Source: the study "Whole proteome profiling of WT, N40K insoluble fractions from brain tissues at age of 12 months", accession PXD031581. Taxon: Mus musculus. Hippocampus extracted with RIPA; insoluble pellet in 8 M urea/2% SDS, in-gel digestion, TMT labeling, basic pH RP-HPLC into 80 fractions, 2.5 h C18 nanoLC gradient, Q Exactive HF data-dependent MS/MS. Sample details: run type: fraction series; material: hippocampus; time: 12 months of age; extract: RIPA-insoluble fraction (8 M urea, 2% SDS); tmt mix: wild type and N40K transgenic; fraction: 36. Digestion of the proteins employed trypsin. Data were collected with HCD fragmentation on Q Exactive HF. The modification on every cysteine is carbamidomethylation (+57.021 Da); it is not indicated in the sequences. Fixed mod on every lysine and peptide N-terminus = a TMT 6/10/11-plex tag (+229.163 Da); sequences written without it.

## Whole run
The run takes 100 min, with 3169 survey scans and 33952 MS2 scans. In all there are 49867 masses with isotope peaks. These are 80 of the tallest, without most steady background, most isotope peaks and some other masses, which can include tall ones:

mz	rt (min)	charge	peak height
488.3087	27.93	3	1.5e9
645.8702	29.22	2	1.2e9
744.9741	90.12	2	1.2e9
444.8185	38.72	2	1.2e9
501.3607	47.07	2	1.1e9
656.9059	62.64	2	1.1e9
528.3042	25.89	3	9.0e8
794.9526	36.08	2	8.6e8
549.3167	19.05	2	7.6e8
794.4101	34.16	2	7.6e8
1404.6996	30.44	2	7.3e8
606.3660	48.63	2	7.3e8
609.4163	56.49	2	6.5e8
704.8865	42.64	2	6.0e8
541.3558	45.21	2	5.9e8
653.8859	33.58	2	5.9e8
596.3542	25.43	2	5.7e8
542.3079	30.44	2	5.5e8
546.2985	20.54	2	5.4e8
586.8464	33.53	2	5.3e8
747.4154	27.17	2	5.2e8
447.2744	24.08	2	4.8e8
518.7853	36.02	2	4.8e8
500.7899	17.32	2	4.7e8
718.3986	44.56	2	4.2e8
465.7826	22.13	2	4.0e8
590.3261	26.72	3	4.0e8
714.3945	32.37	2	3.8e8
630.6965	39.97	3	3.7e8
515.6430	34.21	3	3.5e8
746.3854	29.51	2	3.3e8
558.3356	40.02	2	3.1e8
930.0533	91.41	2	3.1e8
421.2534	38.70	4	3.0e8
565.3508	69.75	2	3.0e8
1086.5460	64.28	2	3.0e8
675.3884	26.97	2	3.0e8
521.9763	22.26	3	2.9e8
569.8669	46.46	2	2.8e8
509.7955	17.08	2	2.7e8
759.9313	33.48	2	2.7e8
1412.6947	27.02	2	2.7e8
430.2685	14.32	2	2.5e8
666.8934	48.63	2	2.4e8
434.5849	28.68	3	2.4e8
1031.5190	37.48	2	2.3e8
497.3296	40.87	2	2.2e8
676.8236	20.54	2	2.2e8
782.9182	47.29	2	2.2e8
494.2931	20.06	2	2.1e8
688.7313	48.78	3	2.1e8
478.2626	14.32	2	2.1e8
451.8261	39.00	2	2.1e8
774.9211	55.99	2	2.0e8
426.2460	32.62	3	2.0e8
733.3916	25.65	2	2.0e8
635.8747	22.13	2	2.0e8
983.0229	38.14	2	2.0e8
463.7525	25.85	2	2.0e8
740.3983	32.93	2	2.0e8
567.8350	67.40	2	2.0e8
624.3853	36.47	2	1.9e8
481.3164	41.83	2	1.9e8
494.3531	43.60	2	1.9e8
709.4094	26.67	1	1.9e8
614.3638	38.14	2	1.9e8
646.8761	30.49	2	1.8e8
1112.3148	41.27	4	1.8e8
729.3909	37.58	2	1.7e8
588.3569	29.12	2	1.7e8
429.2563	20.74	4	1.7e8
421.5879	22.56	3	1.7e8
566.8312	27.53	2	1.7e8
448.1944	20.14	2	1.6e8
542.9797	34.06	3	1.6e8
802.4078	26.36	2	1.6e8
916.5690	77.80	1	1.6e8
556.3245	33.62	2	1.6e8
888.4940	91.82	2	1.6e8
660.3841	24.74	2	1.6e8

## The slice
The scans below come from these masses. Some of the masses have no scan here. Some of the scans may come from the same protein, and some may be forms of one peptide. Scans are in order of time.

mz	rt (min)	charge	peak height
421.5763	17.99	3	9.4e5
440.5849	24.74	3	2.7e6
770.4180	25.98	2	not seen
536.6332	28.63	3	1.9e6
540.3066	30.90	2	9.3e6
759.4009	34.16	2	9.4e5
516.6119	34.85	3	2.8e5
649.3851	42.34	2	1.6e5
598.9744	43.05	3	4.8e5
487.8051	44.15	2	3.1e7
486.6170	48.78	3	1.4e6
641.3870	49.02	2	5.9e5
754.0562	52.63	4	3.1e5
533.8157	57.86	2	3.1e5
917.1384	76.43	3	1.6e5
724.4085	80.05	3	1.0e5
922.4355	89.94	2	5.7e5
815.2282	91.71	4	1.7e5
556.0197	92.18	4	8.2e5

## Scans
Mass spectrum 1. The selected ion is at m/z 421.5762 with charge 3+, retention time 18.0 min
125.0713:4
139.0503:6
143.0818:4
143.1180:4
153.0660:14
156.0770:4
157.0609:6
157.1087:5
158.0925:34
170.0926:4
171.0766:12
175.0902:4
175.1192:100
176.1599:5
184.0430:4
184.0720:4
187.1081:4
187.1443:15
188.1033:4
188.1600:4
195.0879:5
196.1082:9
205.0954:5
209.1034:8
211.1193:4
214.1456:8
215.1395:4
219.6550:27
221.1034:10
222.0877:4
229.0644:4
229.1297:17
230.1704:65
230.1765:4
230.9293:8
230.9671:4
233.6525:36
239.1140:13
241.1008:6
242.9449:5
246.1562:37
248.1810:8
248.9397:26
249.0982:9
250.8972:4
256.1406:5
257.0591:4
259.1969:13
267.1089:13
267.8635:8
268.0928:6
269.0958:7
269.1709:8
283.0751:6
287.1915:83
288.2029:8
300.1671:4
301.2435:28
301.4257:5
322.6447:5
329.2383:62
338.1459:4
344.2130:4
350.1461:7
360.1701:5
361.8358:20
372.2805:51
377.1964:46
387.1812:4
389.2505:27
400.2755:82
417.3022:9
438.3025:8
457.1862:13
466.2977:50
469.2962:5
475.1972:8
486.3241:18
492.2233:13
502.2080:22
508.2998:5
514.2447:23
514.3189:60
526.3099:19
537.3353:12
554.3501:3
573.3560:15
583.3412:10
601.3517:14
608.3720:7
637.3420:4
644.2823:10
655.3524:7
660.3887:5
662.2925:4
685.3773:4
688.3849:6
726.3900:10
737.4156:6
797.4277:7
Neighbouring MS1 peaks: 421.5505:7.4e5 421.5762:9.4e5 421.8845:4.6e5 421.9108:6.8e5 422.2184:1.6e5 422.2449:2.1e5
Rank 1: VHAAEHTLR (almost certain, 99%)
From: Ubiquitin-like modifier-activating enzyme 5 (Uba5, Q8VE47)
Annotation: {"157.1087": "y1-H2O", "158.0925": "y1-NH3", "175.1192": "y1", "230.1704": "whole tag", "233.6525": "b2++", "269.1709": "b3++", "288.2029": "y2", "301.2435": "a1", "329.2383": "b1", "338.1459": "internal-AEH", "389.2505": "y3", "438.3025": "a2", "466.2977": "b2", "508.2998": "y4-H2O", "526.3099": "y4", "537.3353": "b3", "608.3720": "b4", "637.3420": "y5-H2O", "655.3524": "y5", "726.3900": "y6", "737.4156": "b5", "797.4277": "y7"}

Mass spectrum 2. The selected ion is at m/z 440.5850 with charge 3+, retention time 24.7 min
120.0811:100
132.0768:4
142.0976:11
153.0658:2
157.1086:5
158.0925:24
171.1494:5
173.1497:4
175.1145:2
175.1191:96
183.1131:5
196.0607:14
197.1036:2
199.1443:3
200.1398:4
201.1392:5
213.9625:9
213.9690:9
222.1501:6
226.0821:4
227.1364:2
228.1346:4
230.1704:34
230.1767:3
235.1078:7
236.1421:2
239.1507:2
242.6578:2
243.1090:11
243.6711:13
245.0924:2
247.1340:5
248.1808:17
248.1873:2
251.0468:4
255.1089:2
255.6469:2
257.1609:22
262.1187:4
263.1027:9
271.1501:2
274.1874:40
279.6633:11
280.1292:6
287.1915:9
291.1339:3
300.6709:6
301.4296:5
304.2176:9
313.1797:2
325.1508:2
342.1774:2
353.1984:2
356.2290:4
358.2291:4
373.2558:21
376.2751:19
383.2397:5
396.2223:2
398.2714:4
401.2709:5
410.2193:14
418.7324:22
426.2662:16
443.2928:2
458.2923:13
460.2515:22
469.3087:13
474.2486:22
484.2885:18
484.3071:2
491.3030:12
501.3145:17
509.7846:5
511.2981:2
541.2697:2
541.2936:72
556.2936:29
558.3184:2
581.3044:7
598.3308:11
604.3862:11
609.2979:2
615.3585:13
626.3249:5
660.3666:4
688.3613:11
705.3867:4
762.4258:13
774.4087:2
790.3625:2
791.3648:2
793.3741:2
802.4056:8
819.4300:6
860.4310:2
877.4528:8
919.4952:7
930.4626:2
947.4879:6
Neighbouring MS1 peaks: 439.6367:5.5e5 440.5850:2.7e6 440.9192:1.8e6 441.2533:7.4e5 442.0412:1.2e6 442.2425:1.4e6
Rank 1: GRDFNQVVR (almost certain, 99%)
From: Mitogen-activated protein kinase kinase kinase kinase 3 (Map4k3, Q99JP0)
Annotation: {"120.0811": "imm F", "157.1086": "y1-H2O", "158.0925": "y1-NH3", "171.1494": "internal-VV-CO", "175.1191": "y1", "199.1443": "internal-VV", "200.1398": "internal-QV-CO", "222.1501": "b2++", "228.1346": "internal-QV", "230.1704": "whole tag", "235.1078": "internal-DF-CO", "243.1090": "internal-NQ", "257.1609": "y2-NH3", "262.1187": "internal-FN", "263.1027": "internal-DF", "271.1501": "b3-NH3++", "274.1874": "y2", "279.6633": "b3++", "287.1915": "b1", "342.1774": "internal-NQV", "353.1984": "b4++", "356.2290": "y3-NH3", "373.2558": "y3", "410.2193": "b5++", "426.2662": "b2-NH3", "443.2928": "b2", "474.2486": "b6++", "484.2885": "y4-NH3", "501.3145": "y4", "541.2936": "b3-NH3", "558.3184": "b3", "598.3308": "y5-NH3", "615.3585": "y5", "688.3613": "b4-NH3", "705.3867": "b4", "762.4258": "y6", "802.4056": "b5-NH3", "819.4300": "b5", "860.4310": "y7-NH3", "877.4528": "y7", "919.4952": "a6", "930.4626": "b6-NH3", "947.4879": "b6"}

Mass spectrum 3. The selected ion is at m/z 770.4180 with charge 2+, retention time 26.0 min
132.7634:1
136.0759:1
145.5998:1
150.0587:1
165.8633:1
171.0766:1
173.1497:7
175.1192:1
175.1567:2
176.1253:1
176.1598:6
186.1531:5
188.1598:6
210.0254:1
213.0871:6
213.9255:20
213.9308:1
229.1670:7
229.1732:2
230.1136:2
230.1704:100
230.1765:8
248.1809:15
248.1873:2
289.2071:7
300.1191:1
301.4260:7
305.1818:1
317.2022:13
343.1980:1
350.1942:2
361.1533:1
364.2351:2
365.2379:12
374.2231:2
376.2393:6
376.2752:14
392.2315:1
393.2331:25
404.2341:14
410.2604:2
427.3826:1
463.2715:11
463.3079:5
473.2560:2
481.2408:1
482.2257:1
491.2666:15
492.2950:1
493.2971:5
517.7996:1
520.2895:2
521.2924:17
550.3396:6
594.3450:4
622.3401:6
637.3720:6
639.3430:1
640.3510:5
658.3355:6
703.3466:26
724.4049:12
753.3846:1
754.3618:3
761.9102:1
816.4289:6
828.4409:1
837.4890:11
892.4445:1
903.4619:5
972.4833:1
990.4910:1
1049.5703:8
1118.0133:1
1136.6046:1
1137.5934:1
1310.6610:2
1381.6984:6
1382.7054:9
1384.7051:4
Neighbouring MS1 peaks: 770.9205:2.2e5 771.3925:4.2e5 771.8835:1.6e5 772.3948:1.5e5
Rank 1: SSSPDLSSSSK (almost certain, 99%)
From: Protein furry homolog (Fry, E9Q8I9)
Annotation: {"230.1704": "whole tag", "289.2071": "a1", "300.1191": "internal-SPD", "317.2022": "b1", "376.2393": "a2", "376.2752": "y1", "404.2341": "b2", "463.2715": "a3", "463.3079": "y2", "473.2560": "b3-H2O", "491.2666": "b3", "550.3396": "y3", "637.3720": "y4", "703.3466": "b5", "724.4049": "y5", "761.9102": "prec-NH3++", "816.4289": "b6", "837.4890": "y6", "903.4619": "b7", "972.4833": "b8-H2O", "990.4910": "b8", "1049.5703": "y8", "1136.6046": "y9"}

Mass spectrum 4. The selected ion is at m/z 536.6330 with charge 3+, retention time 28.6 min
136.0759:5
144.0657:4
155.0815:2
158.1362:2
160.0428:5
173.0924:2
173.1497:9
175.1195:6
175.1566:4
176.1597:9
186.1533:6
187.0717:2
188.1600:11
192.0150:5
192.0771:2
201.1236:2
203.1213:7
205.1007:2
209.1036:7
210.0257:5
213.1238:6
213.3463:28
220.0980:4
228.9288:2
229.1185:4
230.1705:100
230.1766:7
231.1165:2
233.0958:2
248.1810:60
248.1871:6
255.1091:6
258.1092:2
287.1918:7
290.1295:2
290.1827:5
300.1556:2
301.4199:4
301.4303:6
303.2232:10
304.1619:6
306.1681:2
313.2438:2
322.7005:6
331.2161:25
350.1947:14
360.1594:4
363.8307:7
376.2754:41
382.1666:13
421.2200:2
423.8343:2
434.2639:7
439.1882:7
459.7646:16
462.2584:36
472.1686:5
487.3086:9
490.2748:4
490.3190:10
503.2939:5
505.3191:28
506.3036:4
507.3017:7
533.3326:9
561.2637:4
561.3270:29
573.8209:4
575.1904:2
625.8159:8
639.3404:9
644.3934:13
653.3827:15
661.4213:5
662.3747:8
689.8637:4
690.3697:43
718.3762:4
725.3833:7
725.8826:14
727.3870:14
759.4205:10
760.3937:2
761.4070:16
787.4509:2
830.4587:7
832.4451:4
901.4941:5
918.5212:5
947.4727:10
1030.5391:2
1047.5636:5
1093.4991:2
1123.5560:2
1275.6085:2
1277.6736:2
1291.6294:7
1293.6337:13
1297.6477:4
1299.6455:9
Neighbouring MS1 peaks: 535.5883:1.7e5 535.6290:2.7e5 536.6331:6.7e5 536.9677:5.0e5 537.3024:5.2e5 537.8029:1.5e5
Rank 1: TMVEAADREK (almost certain, 99%)
From: CAP-Gly domain-containing linker protein 1 (Clip1, Q922J3)
Annotation: {"230.1705": "whole tag", "258.1092": "internal-AAD", "300.1556": "internal-VEA", "303.2232": "a1", "322.7005": "y3-NH3++", "331.2161": "b1", "360.1594": "internal-MVE", "376.2754": "y1", "434.2639": "a2", "459.7646": "y6++", "462.2584": "b2", "487.3086": "y2-H2O", "505.3191": "y2", "533.3326": "a3", "561.3270": "b3", "573.8209": "y8++", "639.3404": "y9++", "644.3934": "y3-NH3", "661.4213": "y3", "662.3747": "a4", "690.3697": "b4", "759.4205": "y4-NH3", "761.4070": "b5", "830.4587": "y5-NH3", "832.4451": "b6", "901.4941": "y6-NH3", "918.5212": "y6", "947.4727": "b7", "1030.5391": "y7-NH3", "1047.5636": "y7", "1277.6736": "y9"}

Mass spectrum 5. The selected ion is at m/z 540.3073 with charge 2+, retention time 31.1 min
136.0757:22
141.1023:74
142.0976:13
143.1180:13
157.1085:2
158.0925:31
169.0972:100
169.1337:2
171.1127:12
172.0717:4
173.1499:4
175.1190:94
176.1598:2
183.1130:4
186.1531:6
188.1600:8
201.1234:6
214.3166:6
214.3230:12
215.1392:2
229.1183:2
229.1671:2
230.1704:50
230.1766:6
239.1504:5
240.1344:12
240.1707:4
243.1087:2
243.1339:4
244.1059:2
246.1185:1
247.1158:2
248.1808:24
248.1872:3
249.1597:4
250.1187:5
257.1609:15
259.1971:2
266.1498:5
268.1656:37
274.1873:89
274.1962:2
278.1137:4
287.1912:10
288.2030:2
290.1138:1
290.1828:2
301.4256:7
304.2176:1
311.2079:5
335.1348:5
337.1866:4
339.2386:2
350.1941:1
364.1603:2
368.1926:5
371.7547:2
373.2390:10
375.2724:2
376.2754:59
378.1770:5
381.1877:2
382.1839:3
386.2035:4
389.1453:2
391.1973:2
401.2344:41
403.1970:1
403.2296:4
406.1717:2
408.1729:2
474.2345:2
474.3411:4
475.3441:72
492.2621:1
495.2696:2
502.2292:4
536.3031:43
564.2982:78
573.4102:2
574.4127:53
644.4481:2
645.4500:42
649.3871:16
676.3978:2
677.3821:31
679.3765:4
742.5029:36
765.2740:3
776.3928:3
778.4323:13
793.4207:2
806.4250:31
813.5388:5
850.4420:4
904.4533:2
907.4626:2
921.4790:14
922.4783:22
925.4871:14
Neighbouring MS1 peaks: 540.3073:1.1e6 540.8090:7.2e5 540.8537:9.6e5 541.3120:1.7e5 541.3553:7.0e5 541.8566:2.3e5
Rank 1: GNYIEVR (almost certain, 99%)
From: Protein phosphatase 1 regulatory subunit 29 (Elfn2, Q68FM6) (or a close relative)
Annotation: {"136.0757": "imm Y", "157.1085": "y1-H2O", "158.0925": "y1-NH3", "175.1190": "y1", "230.1704": "whole tag", "257.1609": "y2-NH3", "259.1971": "a1", "274.1873": "y2", "287.1912": "b1", "373.2390": "a2", "386.2035": "y3-NH3", "391.1973": "internal-NYI", "401.2344": "b2", "403.2296": "y3", "536.3031": "a3", "564.2982": "b3", "649.3871": "a4", "677.3821": "b4", "679.3765": "y5", "776.3928": "y6-NH3", "778.4323": "a5", "793.4207": "y6", "806.4250": "b5"}

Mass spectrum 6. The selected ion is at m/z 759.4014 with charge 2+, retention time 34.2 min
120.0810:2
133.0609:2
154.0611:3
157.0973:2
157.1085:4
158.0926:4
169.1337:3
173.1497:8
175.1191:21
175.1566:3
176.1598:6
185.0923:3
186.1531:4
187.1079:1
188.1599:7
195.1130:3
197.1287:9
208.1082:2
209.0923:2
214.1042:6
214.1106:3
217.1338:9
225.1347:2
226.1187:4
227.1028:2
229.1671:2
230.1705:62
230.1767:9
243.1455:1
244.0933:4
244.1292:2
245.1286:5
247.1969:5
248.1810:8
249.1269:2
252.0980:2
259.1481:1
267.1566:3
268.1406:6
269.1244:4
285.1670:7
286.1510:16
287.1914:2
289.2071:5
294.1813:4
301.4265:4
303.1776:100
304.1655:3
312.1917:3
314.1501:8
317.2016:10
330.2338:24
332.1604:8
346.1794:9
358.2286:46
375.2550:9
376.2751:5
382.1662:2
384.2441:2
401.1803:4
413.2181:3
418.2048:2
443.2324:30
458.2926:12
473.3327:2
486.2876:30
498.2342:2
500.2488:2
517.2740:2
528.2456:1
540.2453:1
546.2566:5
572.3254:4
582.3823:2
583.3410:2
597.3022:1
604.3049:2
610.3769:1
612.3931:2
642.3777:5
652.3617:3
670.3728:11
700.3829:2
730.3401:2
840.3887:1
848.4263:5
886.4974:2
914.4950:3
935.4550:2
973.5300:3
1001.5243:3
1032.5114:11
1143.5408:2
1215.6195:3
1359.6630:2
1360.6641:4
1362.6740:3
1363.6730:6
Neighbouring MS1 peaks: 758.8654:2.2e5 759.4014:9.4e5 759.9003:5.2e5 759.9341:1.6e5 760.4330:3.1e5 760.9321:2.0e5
Rank 1: QQPSPFSVDQR (almost certain, 99%)
From: Neuroligin-1 (Nlgn1, Q99K10)
Annotation: {"120.0810": "imm F", "157.0973": "internal-PS-CO", "157.1085": "y1-H2O", "158.0926": "y1-NH3", "175.1191": "y1", "185.0923": "internal-PS", "187.1079": "internal-SV", "217.1338": "internal-PF-CO", "226.1187": "internal-QP", "230.1705": "whole tag", "244.0933": "internal-DQ", "245.1286": "internal-PF", "285.1670": "y2-H2O", "286.1510": "y2-NH3", "303.1776": "y2", "314.1501": "internal-SPF-H2O", "330.2338": "a1", "332.1604": "internal-SPF", "358.2286": "b1", "401.1803": "y3-NH3", "418.2048": "y3", "458.2926": "a2", "486.2876": "b2", "500.2488": "y4-NH3", "517.2740": "y4", "546.2566": "internal-PFSVD", "583.3410": "b3", "604.3049": "y5", "642.3777": "a4", "652.3617": "b4-H2O", "670.3728": "b4", "848.4263": "y7", "886.4974": "a6", "914.4950": "b6", "935.4550": "y8", "973.5300": "a7", "1001.5243": "b7", "1032.5114": "y9", "1143.5408": "y10-NH3", "1215.6195": "b9"}

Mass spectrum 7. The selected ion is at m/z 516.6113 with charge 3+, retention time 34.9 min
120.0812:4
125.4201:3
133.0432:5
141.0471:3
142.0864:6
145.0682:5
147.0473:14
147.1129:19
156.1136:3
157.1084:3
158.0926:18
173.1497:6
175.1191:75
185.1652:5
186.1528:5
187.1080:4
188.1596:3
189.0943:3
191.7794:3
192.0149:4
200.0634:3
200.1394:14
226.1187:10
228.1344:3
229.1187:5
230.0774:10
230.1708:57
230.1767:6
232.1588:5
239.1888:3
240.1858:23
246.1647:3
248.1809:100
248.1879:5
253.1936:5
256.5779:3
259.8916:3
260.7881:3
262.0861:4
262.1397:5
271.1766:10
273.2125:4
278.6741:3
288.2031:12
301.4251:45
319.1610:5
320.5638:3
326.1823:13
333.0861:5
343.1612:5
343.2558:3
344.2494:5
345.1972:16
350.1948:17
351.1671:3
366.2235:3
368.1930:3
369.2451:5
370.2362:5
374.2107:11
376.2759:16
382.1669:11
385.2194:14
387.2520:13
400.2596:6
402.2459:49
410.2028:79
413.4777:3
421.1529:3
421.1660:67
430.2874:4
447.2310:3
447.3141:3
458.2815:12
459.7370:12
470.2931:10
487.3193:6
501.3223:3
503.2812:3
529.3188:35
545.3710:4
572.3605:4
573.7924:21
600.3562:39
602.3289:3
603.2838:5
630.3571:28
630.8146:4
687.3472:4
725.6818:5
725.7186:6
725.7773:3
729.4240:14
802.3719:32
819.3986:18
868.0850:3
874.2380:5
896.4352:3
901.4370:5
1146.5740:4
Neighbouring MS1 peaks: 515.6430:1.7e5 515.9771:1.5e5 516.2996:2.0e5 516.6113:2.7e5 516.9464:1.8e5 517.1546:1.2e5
Rank 1: RTCGDVLDNLR (almost certain, 99%)
From: Spermine synthase (Sms, P97355)
Annotation: {"133.0432": "imm C(cam)", "157.1084": "y1-H2O", "158.0926": "y1-NH3", "175.1191": "y1", "230.1708": "whole tag", "271.1766": "y2-NH3", "288.2031": "y2", "333.0861": "internal-CGD", "343.1612": "internal-LDN", "385.2194": "y3-NH3", "402.2459": "y3", "410.2028": "b5++", "459.7370": "b6++", "470.2931": "b2-NH3", "487.3193": "b2", "573.7924": "b8++", "630.3571": "y5", "630.8146": "b9++", "729.4240": "y6", "802.3719": "b5-NH3", "819.3986": "b5", "901.4370": "b6-NH3", "1146.5740": "b8"}

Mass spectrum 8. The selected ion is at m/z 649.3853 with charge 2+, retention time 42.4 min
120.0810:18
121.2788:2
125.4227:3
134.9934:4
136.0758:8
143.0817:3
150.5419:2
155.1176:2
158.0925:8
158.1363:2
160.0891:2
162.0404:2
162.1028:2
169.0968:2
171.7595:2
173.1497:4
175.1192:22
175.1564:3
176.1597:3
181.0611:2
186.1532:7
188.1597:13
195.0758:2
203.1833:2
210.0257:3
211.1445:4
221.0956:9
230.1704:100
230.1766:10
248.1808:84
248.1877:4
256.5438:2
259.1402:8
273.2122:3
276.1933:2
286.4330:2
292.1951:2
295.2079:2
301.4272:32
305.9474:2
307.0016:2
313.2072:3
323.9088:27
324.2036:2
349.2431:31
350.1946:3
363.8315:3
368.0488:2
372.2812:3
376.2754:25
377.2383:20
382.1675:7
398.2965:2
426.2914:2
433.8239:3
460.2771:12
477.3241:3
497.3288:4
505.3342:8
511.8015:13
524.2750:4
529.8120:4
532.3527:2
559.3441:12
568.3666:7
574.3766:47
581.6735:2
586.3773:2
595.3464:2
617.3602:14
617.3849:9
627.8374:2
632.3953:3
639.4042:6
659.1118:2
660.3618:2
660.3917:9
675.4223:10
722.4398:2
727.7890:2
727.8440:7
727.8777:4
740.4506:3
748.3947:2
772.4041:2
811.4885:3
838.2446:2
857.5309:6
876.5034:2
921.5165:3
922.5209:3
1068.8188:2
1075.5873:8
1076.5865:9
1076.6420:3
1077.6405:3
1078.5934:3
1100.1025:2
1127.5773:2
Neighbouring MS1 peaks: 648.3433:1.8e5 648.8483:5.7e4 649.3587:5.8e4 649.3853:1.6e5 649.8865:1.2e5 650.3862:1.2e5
Rank 1: FM(+15.99)VTPTK (almost certain, 99%)
From: Solute carrier family 12 member 6 (Slc12a6, Q924N4)
Annotation: {"120.0810": "imm F", "230.1704": "whole tag", "349.2431": "a1", "376.2754": "y1", "377.2383": "b1", "460.2771": "b2-CH4SO", "477.3241": "y2", "524.2750": "b2", "559.3441": "b3-CH4SO", "574.3766": "y3", "595.3464": "a3", "617.3849": "prec-CH4SO++", "660.3917": "b4-CH4SO", "675.4223": "y4", "857.5309": "y6-CH4SO", "921.5165": "y6", "922.5209": "y6 isotope"}

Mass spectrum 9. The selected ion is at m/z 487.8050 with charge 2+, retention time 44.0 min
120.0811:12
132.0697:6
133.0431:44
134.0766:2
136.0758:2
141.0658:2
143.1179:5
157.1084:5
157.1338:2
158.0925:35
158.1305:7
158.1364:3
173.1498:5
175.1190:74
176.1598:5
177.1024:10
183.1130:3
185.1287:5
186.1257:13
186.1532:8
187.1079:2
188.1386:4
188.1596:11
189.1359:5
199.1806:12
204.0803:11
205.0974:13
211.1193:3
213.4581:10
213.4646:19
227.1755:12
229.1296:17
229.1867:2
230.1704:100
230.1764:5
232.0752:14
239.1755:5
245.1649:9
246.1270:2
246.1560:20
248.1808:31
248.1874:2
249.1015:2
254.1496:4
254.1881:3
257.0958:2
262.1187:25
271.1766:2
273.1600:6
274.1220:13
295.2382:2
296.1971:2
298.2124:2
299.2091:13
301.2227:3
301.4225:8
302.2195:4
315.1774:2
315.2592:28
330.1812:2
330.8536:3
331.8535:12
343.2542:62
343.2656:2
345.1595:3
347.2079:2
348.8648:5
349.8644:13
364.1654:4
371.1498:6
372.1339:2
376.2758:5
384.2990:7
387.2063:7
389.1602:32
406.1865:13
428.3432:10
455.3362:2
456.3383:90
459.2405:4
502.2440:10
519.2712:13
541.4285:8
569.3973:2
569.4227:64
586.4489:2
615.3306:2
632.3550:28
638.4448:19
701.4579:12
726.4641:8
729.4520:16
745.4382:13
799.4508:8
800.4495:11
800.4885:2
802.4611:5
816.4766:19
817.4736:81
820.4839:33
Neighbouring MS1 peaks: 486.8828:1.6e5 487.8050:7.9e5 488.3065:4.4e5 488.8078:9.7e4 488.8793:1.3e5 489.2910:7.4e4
Rank 1: no reliable match

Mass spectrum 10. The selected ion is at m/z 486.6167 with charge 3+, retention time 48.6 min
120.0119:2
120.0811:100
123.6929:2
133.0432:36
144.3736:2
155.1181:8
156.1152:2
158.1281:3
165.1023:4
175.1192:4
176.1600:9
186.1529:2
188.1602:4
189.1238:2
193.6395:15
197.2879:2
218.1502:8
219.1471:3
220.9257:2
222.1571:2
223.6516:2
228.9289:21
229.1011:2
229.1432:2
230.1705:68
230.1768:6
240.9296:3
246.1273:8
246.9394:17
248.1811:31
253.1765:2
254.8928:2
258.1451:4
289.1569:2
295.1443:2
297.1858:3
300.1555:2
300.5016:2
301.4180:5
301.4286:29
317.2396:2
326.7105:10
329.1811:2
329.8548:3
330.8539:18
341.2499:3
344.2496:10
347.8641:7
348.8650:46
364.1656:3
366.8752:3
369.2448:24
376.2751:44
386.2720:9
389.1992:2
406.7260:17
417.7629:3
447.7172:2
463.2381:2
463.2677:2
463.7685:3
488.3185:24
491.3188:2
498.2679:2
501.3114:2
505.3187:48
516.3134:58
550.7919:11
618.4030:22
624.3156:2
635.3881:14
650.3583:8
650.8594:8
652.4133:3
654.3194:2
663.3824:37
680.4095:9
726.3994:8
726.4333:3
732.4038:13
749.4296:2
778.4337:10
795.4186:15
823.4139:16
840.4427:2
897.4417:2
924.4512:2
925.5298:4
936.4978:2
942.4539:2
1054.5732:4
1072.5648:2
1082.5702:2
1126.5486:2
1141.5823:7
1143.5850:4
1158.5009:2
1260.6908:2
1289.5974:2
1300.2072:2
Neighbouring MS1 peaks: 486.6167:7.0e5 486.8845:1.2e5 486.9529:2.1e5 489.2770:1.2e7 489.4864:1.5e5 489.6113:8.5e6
Rank 1: RFFCLEK (almost certain, 99%)
From: Oxysterol-binding protein-related protein 3 (Osbpl3, Q9DBS9)
Annotation: {"120.0811": "imm F", "133.0432": "imm C(cam)", "193.6395": "b1++", "230.1705": "whole tag", "376.2751": "y1", "386.2720": "b1", "505.3187": "y2", "516.3134": "b2-NH3", "618.4030": "y3", "652.4133": "a3", "663.3824": "b3-NH3", "680.4095": "b3", "778.4337": "y4", "823.4139": "b4-NH3", "840.4427": "b4", "936.4978": "b5-NH3", "1054.5732": "a6", "1072.5648": "y6", "1082.5702": "b6"}

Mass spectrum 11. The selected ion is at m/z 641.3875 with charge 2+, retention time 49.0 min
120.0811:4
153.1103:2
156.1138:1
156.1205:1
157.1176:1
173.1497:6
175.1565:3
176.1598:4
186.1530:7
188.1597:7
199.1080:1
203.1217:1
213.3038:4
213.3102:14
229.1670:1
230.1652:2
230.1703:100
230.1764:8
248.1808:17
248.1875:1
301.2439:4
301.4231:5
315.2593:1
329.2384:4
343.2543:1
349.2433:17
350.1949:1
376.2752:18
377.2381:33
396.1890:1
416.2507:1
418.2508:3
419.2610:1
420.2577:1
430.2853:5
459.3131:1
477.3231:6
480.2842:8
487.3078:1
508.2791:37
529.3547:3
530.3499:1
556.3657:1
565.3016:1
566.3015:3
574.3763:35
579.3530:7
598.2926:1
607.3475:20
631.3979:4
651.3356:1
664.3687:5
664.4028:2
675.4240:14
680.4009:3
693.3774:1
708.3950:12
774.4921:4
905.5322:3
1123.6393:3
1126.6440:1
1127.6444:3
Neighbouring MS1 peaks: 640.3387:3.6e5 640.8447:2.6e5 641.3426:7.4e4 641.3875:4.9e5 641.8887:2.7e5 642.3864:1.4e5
Relative to scan 8, the neutral mass is about 16.00 Da lighter. Shared peaks include that scan's b1, y1, y2, y3 and y4. Moved by the same mass: that scan's b2 to 508.2791, y6 to 905.5322.
Rank 1: FMVTPTK (almost certain, 99%)
From: Solute carrier family 12 member 6 (Slc12a6, Q924N4)
Annotation: {"120.0811": "imm F", "199.1080": "internal-TP", "230.1703": "whole tag", "349.2433": "a1", "376.2752": "y1", "377.2381": "b1", "459.3131": "y2-H2O", "477.3231": "y2", "480.2842": "a2", "508.2791": "b2", "556.3657": "y3-H2O", "574.3763": "y3", "579.3530": "a3", "607.3475": "b3", "675.4240": "y4", "680.4009": "a4", "708.3950": "b4", "774.4921": "y5", "905.5322": "y6"}

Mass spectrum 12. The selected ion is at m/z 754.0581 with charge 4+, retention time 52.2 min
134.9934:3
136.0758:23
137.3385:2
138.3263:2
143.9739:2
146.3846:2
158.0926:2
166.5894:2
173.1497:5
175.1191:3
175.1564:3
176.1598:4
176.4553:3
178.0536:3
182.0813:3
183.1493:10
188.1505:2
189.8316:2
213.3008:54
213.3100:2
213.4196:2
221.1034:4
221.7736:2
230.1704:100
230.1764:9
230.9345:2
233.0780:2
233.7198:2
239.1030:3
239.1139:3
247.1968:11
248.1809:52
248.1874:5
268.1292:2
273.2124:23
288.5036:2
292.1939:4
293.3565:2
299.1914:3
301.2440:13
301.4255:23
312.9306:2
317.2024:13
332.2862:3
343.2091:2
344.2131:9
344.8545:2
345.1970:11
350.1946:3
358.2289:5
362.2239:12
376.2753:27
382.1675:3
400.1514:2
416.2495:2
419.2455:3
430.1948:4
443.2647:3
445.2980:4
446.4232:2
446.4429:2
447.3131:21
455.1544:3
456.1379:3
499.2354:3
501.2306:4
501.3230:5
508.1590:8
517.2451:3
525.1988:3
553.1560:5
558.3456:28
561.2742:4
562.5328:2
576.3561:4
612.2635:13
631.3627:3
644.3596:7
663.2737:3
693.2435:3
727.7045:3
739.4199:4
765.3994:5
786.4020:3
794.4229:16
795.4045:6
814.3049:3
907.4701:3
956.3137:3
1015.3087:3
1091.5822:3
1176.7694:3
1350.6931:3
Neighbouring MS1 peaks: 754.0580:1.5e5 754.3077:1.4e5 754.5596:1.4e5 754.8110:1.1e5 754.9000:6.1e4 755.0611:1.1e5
Rank 1: none found

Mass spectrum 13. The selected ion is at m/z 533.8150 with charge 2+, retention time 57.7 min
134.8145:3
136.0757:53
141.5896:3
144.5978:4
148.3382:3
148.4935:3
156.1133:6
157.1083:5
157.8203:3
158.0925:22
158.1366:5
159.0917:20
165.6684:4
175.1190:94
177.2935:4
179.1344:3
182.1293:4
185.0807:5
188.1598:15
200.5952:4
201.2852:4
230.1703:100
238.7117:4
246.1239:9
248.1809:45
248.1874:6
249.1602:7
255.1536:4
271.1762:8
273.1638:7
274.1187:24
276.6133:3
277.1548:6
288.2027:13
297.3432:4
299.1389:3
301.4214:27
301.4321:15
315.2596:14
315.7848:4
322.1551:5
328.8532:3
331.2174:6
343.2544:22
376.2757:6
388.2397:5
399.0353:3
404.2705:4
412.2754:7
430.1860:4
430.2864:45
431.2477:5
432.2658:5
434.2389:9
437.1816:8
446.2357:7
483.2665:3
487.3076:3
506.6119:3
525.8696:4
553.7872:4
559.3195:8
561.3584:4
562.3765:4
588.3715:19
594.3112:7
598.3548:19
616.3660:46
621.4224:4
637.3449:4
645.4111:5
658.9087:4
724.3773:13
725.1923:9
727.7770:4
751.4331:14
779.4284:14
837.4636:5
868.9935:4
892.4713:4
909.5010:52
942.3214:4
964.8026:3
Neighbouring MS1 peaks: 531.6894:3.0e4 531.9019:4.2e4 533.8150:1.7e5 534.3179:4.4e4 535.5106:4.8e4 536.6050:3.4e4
Rank 1: no confident match

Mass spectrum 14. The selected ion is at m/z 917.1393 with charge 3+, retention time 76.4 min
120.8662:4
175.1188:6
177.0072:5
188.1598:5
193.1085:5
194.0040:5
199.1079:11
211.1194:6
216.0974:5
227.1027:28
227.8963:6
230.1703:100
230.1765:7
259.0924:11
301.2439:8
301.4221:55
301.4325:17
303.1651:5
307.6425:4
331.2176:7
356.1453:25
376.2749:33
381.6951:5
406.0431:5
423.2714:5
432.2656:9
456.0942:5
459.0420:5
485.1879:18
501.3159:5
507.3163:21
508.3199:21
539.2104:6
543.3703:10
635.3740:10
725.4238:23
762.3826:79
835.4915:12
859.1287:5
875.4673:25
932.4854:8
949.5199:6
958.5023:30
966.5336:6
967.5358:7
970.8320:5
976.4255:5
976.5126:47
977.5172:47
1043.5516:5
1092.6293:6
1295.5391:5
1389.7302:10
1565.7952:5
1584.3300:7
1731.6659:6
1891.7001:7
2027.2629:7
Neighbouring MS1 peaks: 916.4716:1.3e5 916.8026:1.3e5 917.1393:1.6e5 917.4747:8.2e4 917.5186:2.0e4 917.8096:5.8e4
Rank 1: TTTNDLTHAPEEEIMSLQMK picked at isotope +2 (almost certain, 99%)
From: Neuroligin-1 (Nlgn1, Q99K10)
Annotation: {"230.1703": "whole tag", "331.2176": "b1", "356.1453": "internal-PEE", "376.2749": "y1", "432.2656": "b2", "485.1879": "internal-PEEE", "507.3163": "y2", "508.3199": "y2 isotope", "635.3740": "y3", "762.3826": "b5", "835.4915": "y5", "875.4673": "b6", "958.5023": "b7-H2O", "966.5336": "y6", "967.5358": "y6 isotope", "976.5126": "b7", "977.5172": "b7 isotope"}

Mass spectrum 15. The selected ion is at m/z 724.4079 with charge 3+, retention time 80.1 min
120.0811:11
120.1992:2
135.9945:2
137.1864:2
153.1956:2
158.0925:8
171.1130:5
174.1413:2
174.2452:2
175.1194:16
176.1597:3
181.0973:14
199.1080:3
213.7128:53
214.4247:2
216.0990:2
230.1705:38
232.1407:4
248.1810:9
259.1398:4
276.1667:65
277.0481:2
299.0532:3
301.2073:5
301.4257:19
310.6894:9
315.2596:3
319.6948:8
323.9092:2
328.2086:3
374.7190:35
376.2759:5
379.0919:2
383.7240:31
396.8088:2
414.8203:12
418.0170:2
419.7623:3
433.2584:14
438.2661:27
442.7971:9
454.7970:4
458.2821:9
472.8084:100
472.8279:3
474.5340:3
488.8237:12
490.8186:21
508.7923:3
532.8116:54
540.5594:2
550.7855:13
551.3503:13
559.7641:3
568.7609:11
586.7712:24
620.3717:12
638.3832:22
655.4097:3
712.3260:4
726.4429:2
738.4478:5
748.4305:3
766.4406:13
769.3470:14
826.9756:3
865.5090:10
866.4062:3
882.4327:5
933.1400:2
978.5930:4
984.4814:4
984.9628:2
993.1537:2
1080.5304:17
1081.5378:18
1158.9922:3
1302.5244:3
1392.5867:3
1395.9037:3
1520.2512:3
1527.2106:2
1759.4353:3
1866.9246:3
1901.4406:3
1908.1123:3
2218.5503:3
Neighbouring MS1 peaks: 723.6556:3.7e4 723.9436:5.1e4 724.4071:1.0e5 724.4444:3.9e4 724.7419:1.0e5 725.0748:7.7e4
Rank 1: AHLSQVLLPTLGFSSDTR (almost certain, 99%)
From: F-box only protein 7 (Fbxo7, Q3U7U3)
Annotation: {"120.0811": "imm F", "158.0925": "y1-NH3", "175.1194": "y1", "230.1705": "whole tag", "259.1398": "y2-NH3", "276.1667": "y2", "301.2073": "b1", "310.6894": "b4-H2O++", "319.6948": "b4++", "374.7190": "b5-H2O++", "383.7240": "b5++", "433.2584": "b6++", "438.2661": "b2", "551.3503": "b3", "620.3717": "b4-H2O", "638.3832": "b4", "712.3260": "y6", "738.4478": "a5", "748.4305": "b5-H2O", "766.4406": "b5", "769.3470": "y7", "865.5090": "b6", "882.4327": "y8", "978.5930": "b7", "1080.5304": "y10", "1081.5378": "y10 isotope"}

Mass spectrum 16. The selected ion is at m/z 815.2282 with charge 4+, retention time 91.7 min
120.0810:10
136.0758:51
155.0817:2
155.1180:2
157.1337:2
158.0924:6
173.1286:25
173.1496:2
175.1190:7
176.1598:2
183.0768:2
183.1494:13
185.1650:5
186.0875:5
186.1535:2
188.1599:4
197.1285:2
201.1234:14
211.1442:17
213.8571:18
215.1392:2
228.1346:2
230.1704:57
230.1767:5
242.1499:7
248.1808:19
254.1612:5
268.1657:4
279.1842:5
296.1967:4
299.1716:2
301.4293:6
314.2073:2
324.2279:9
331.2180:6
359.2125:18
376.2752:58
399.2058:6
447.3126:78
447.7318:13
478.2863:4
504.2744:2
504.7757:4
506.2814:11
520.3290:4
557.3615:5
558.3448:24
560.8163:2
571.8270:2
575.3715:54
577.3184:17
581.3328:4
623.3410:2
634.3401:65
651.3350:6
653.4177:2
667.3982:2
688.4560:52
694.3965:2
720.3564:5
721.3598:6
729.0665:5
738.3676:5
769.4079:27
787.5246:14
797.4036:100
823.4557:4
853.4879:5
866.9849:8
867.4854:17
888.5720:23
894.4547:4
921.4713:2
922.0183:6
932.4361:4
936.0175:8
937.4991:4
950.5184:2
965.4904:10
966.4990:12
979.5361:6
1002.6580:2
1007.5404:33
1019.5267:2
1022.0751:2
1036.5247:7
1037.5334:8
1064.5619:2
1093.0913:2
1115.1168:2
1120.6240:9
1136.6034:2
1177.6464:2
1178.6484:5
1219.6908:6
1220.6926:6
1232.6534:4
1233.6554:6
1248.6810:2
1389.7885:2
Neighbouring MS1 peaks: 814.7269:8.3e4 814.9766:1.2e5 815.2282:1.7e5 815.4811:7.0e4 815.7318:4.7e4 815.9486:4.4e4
Rank 1: EFAGYPLLVPRPYHSLNAITVLQAK picked at isotope +2 (highly likely, 90%); or EFAGYPLLVPRPYHSLN(+0.98)AITVLQAK picked at isotope +1 (less likely, 10%)
Deamidation and a 13C precursor both add about 1 Da.
From: Protein phosphatase 1 regulatory subunit 29 (Elfn2, Q68FM6)
Annotation (best match): {"120.0810": "imm F", "136.0758": "imm Y", "158.0924": "internal-NA-CO", "173.1286": "internal-SL-CO", "183.1494": "internal-PL-CO", "186.0875": "internal-NA", "197.1285": "internal-VP", "201.1234": "internal-SL", "211.1442": "internal-PL", "215.1392": "internal-IT", "228.1346": "internal-LN", "230.1704": "whole tag", "242.1499": "internal-LQ", "254.1612": "internal-PR", "296.1967": "internal-ITV-H2O", "299.1716": "internal-LNA", "314.2073": "internal-ITV", "324.2279": "internal-PLL", "331.2180": "a1", "359.2125": "b1", "376.2752": "y1", "447.3126": "y2", "478.2863": "a2", "506.2814": "b2", "557.3615": "y3-H2O", "558.3448": "y3-NH3", "575.3715": "y3", "577.3184": "b3", "634.3401": "b4", "651.3350": "internal-PRPYH", "688.4560": "y4", "738.3676": "internal-PRPYHS", "769.4079": "a5", "787.5246": "y5", "797.4036": "b5", "866.9849": "b13++", "867.4854": "b13++ isotope", "888.5720": "y6", "894.4547": "b6", "1007.5404": "b7", "1120.6240": "b8", "1219.6908": "b9", "1220.6926": "b9 isotope"}

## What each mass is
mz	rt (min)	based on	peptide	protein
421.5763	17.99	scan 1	VHAAEHTLR	Uba5
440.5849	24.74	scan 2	GRDFNQVVR	Map4k3
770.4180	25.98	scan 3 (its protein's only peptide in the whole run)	SSSPDLSSSSK	Fry (rests on one peptide)
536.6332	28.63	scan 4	TMVEAADREK	Clip1
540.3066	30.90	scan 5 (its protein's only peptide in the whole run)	GNYIEVR	Elfn2 (or a close relative) (rests on one peptide)
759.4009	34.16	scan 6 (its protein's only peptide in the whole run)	QQPSPFSVDQR	Nlgn1 (rests on one peptide)
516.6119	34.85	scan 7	RTCGDVLDNLR	Sms
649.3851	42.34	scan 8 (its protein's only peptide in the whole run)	FM(+15.99)VTPTK	Slc12a6 (rests on one peptide)
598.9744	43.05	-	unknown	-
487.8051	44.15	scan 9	unknown	-
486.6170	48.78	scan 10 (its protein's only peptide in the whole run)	RFFCLEK	Osbpl3 (rests on one peptide)
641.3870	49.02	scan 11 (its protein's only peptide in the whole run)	FMVTPTK	Slc12a6 (rests on one peptide)
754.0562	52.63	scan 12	unknown	-
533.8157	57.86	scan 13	unknown	-
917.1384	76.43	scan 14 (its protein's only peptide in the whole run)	TTTNDLTHAPEEEIMSLQMK picked at isotope +2	Nlgn1 (rests on one peptide)
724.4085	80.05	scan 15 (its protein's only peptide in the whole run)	AHLSQVLLPTLGFSSDTR	Fbxo7 (rests on one peptide)
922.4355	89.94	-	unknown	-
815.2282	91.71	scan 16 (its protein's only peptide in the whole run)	EFAGYPLLVPRPYHSLNAITVLQAK picked at isotope +2	Elfn2 (rests on one peptide)
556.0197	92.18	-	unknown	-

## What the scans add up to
- Scans 5 and 16: 2 peptides of Protein phosphatase 1 regulatory subunit 29 (Elfn2, Q68FM6). These scans cover residues 220-244 and 500-506 of its 823 residues. 1 of the peptides could also come from a close relative.
- Scans 6 and 14: 2 peptides of Neuroligin-1 (Nlgn1, Q99K10). These scans cover residues 680-690 and 737-756 of its 843 residues.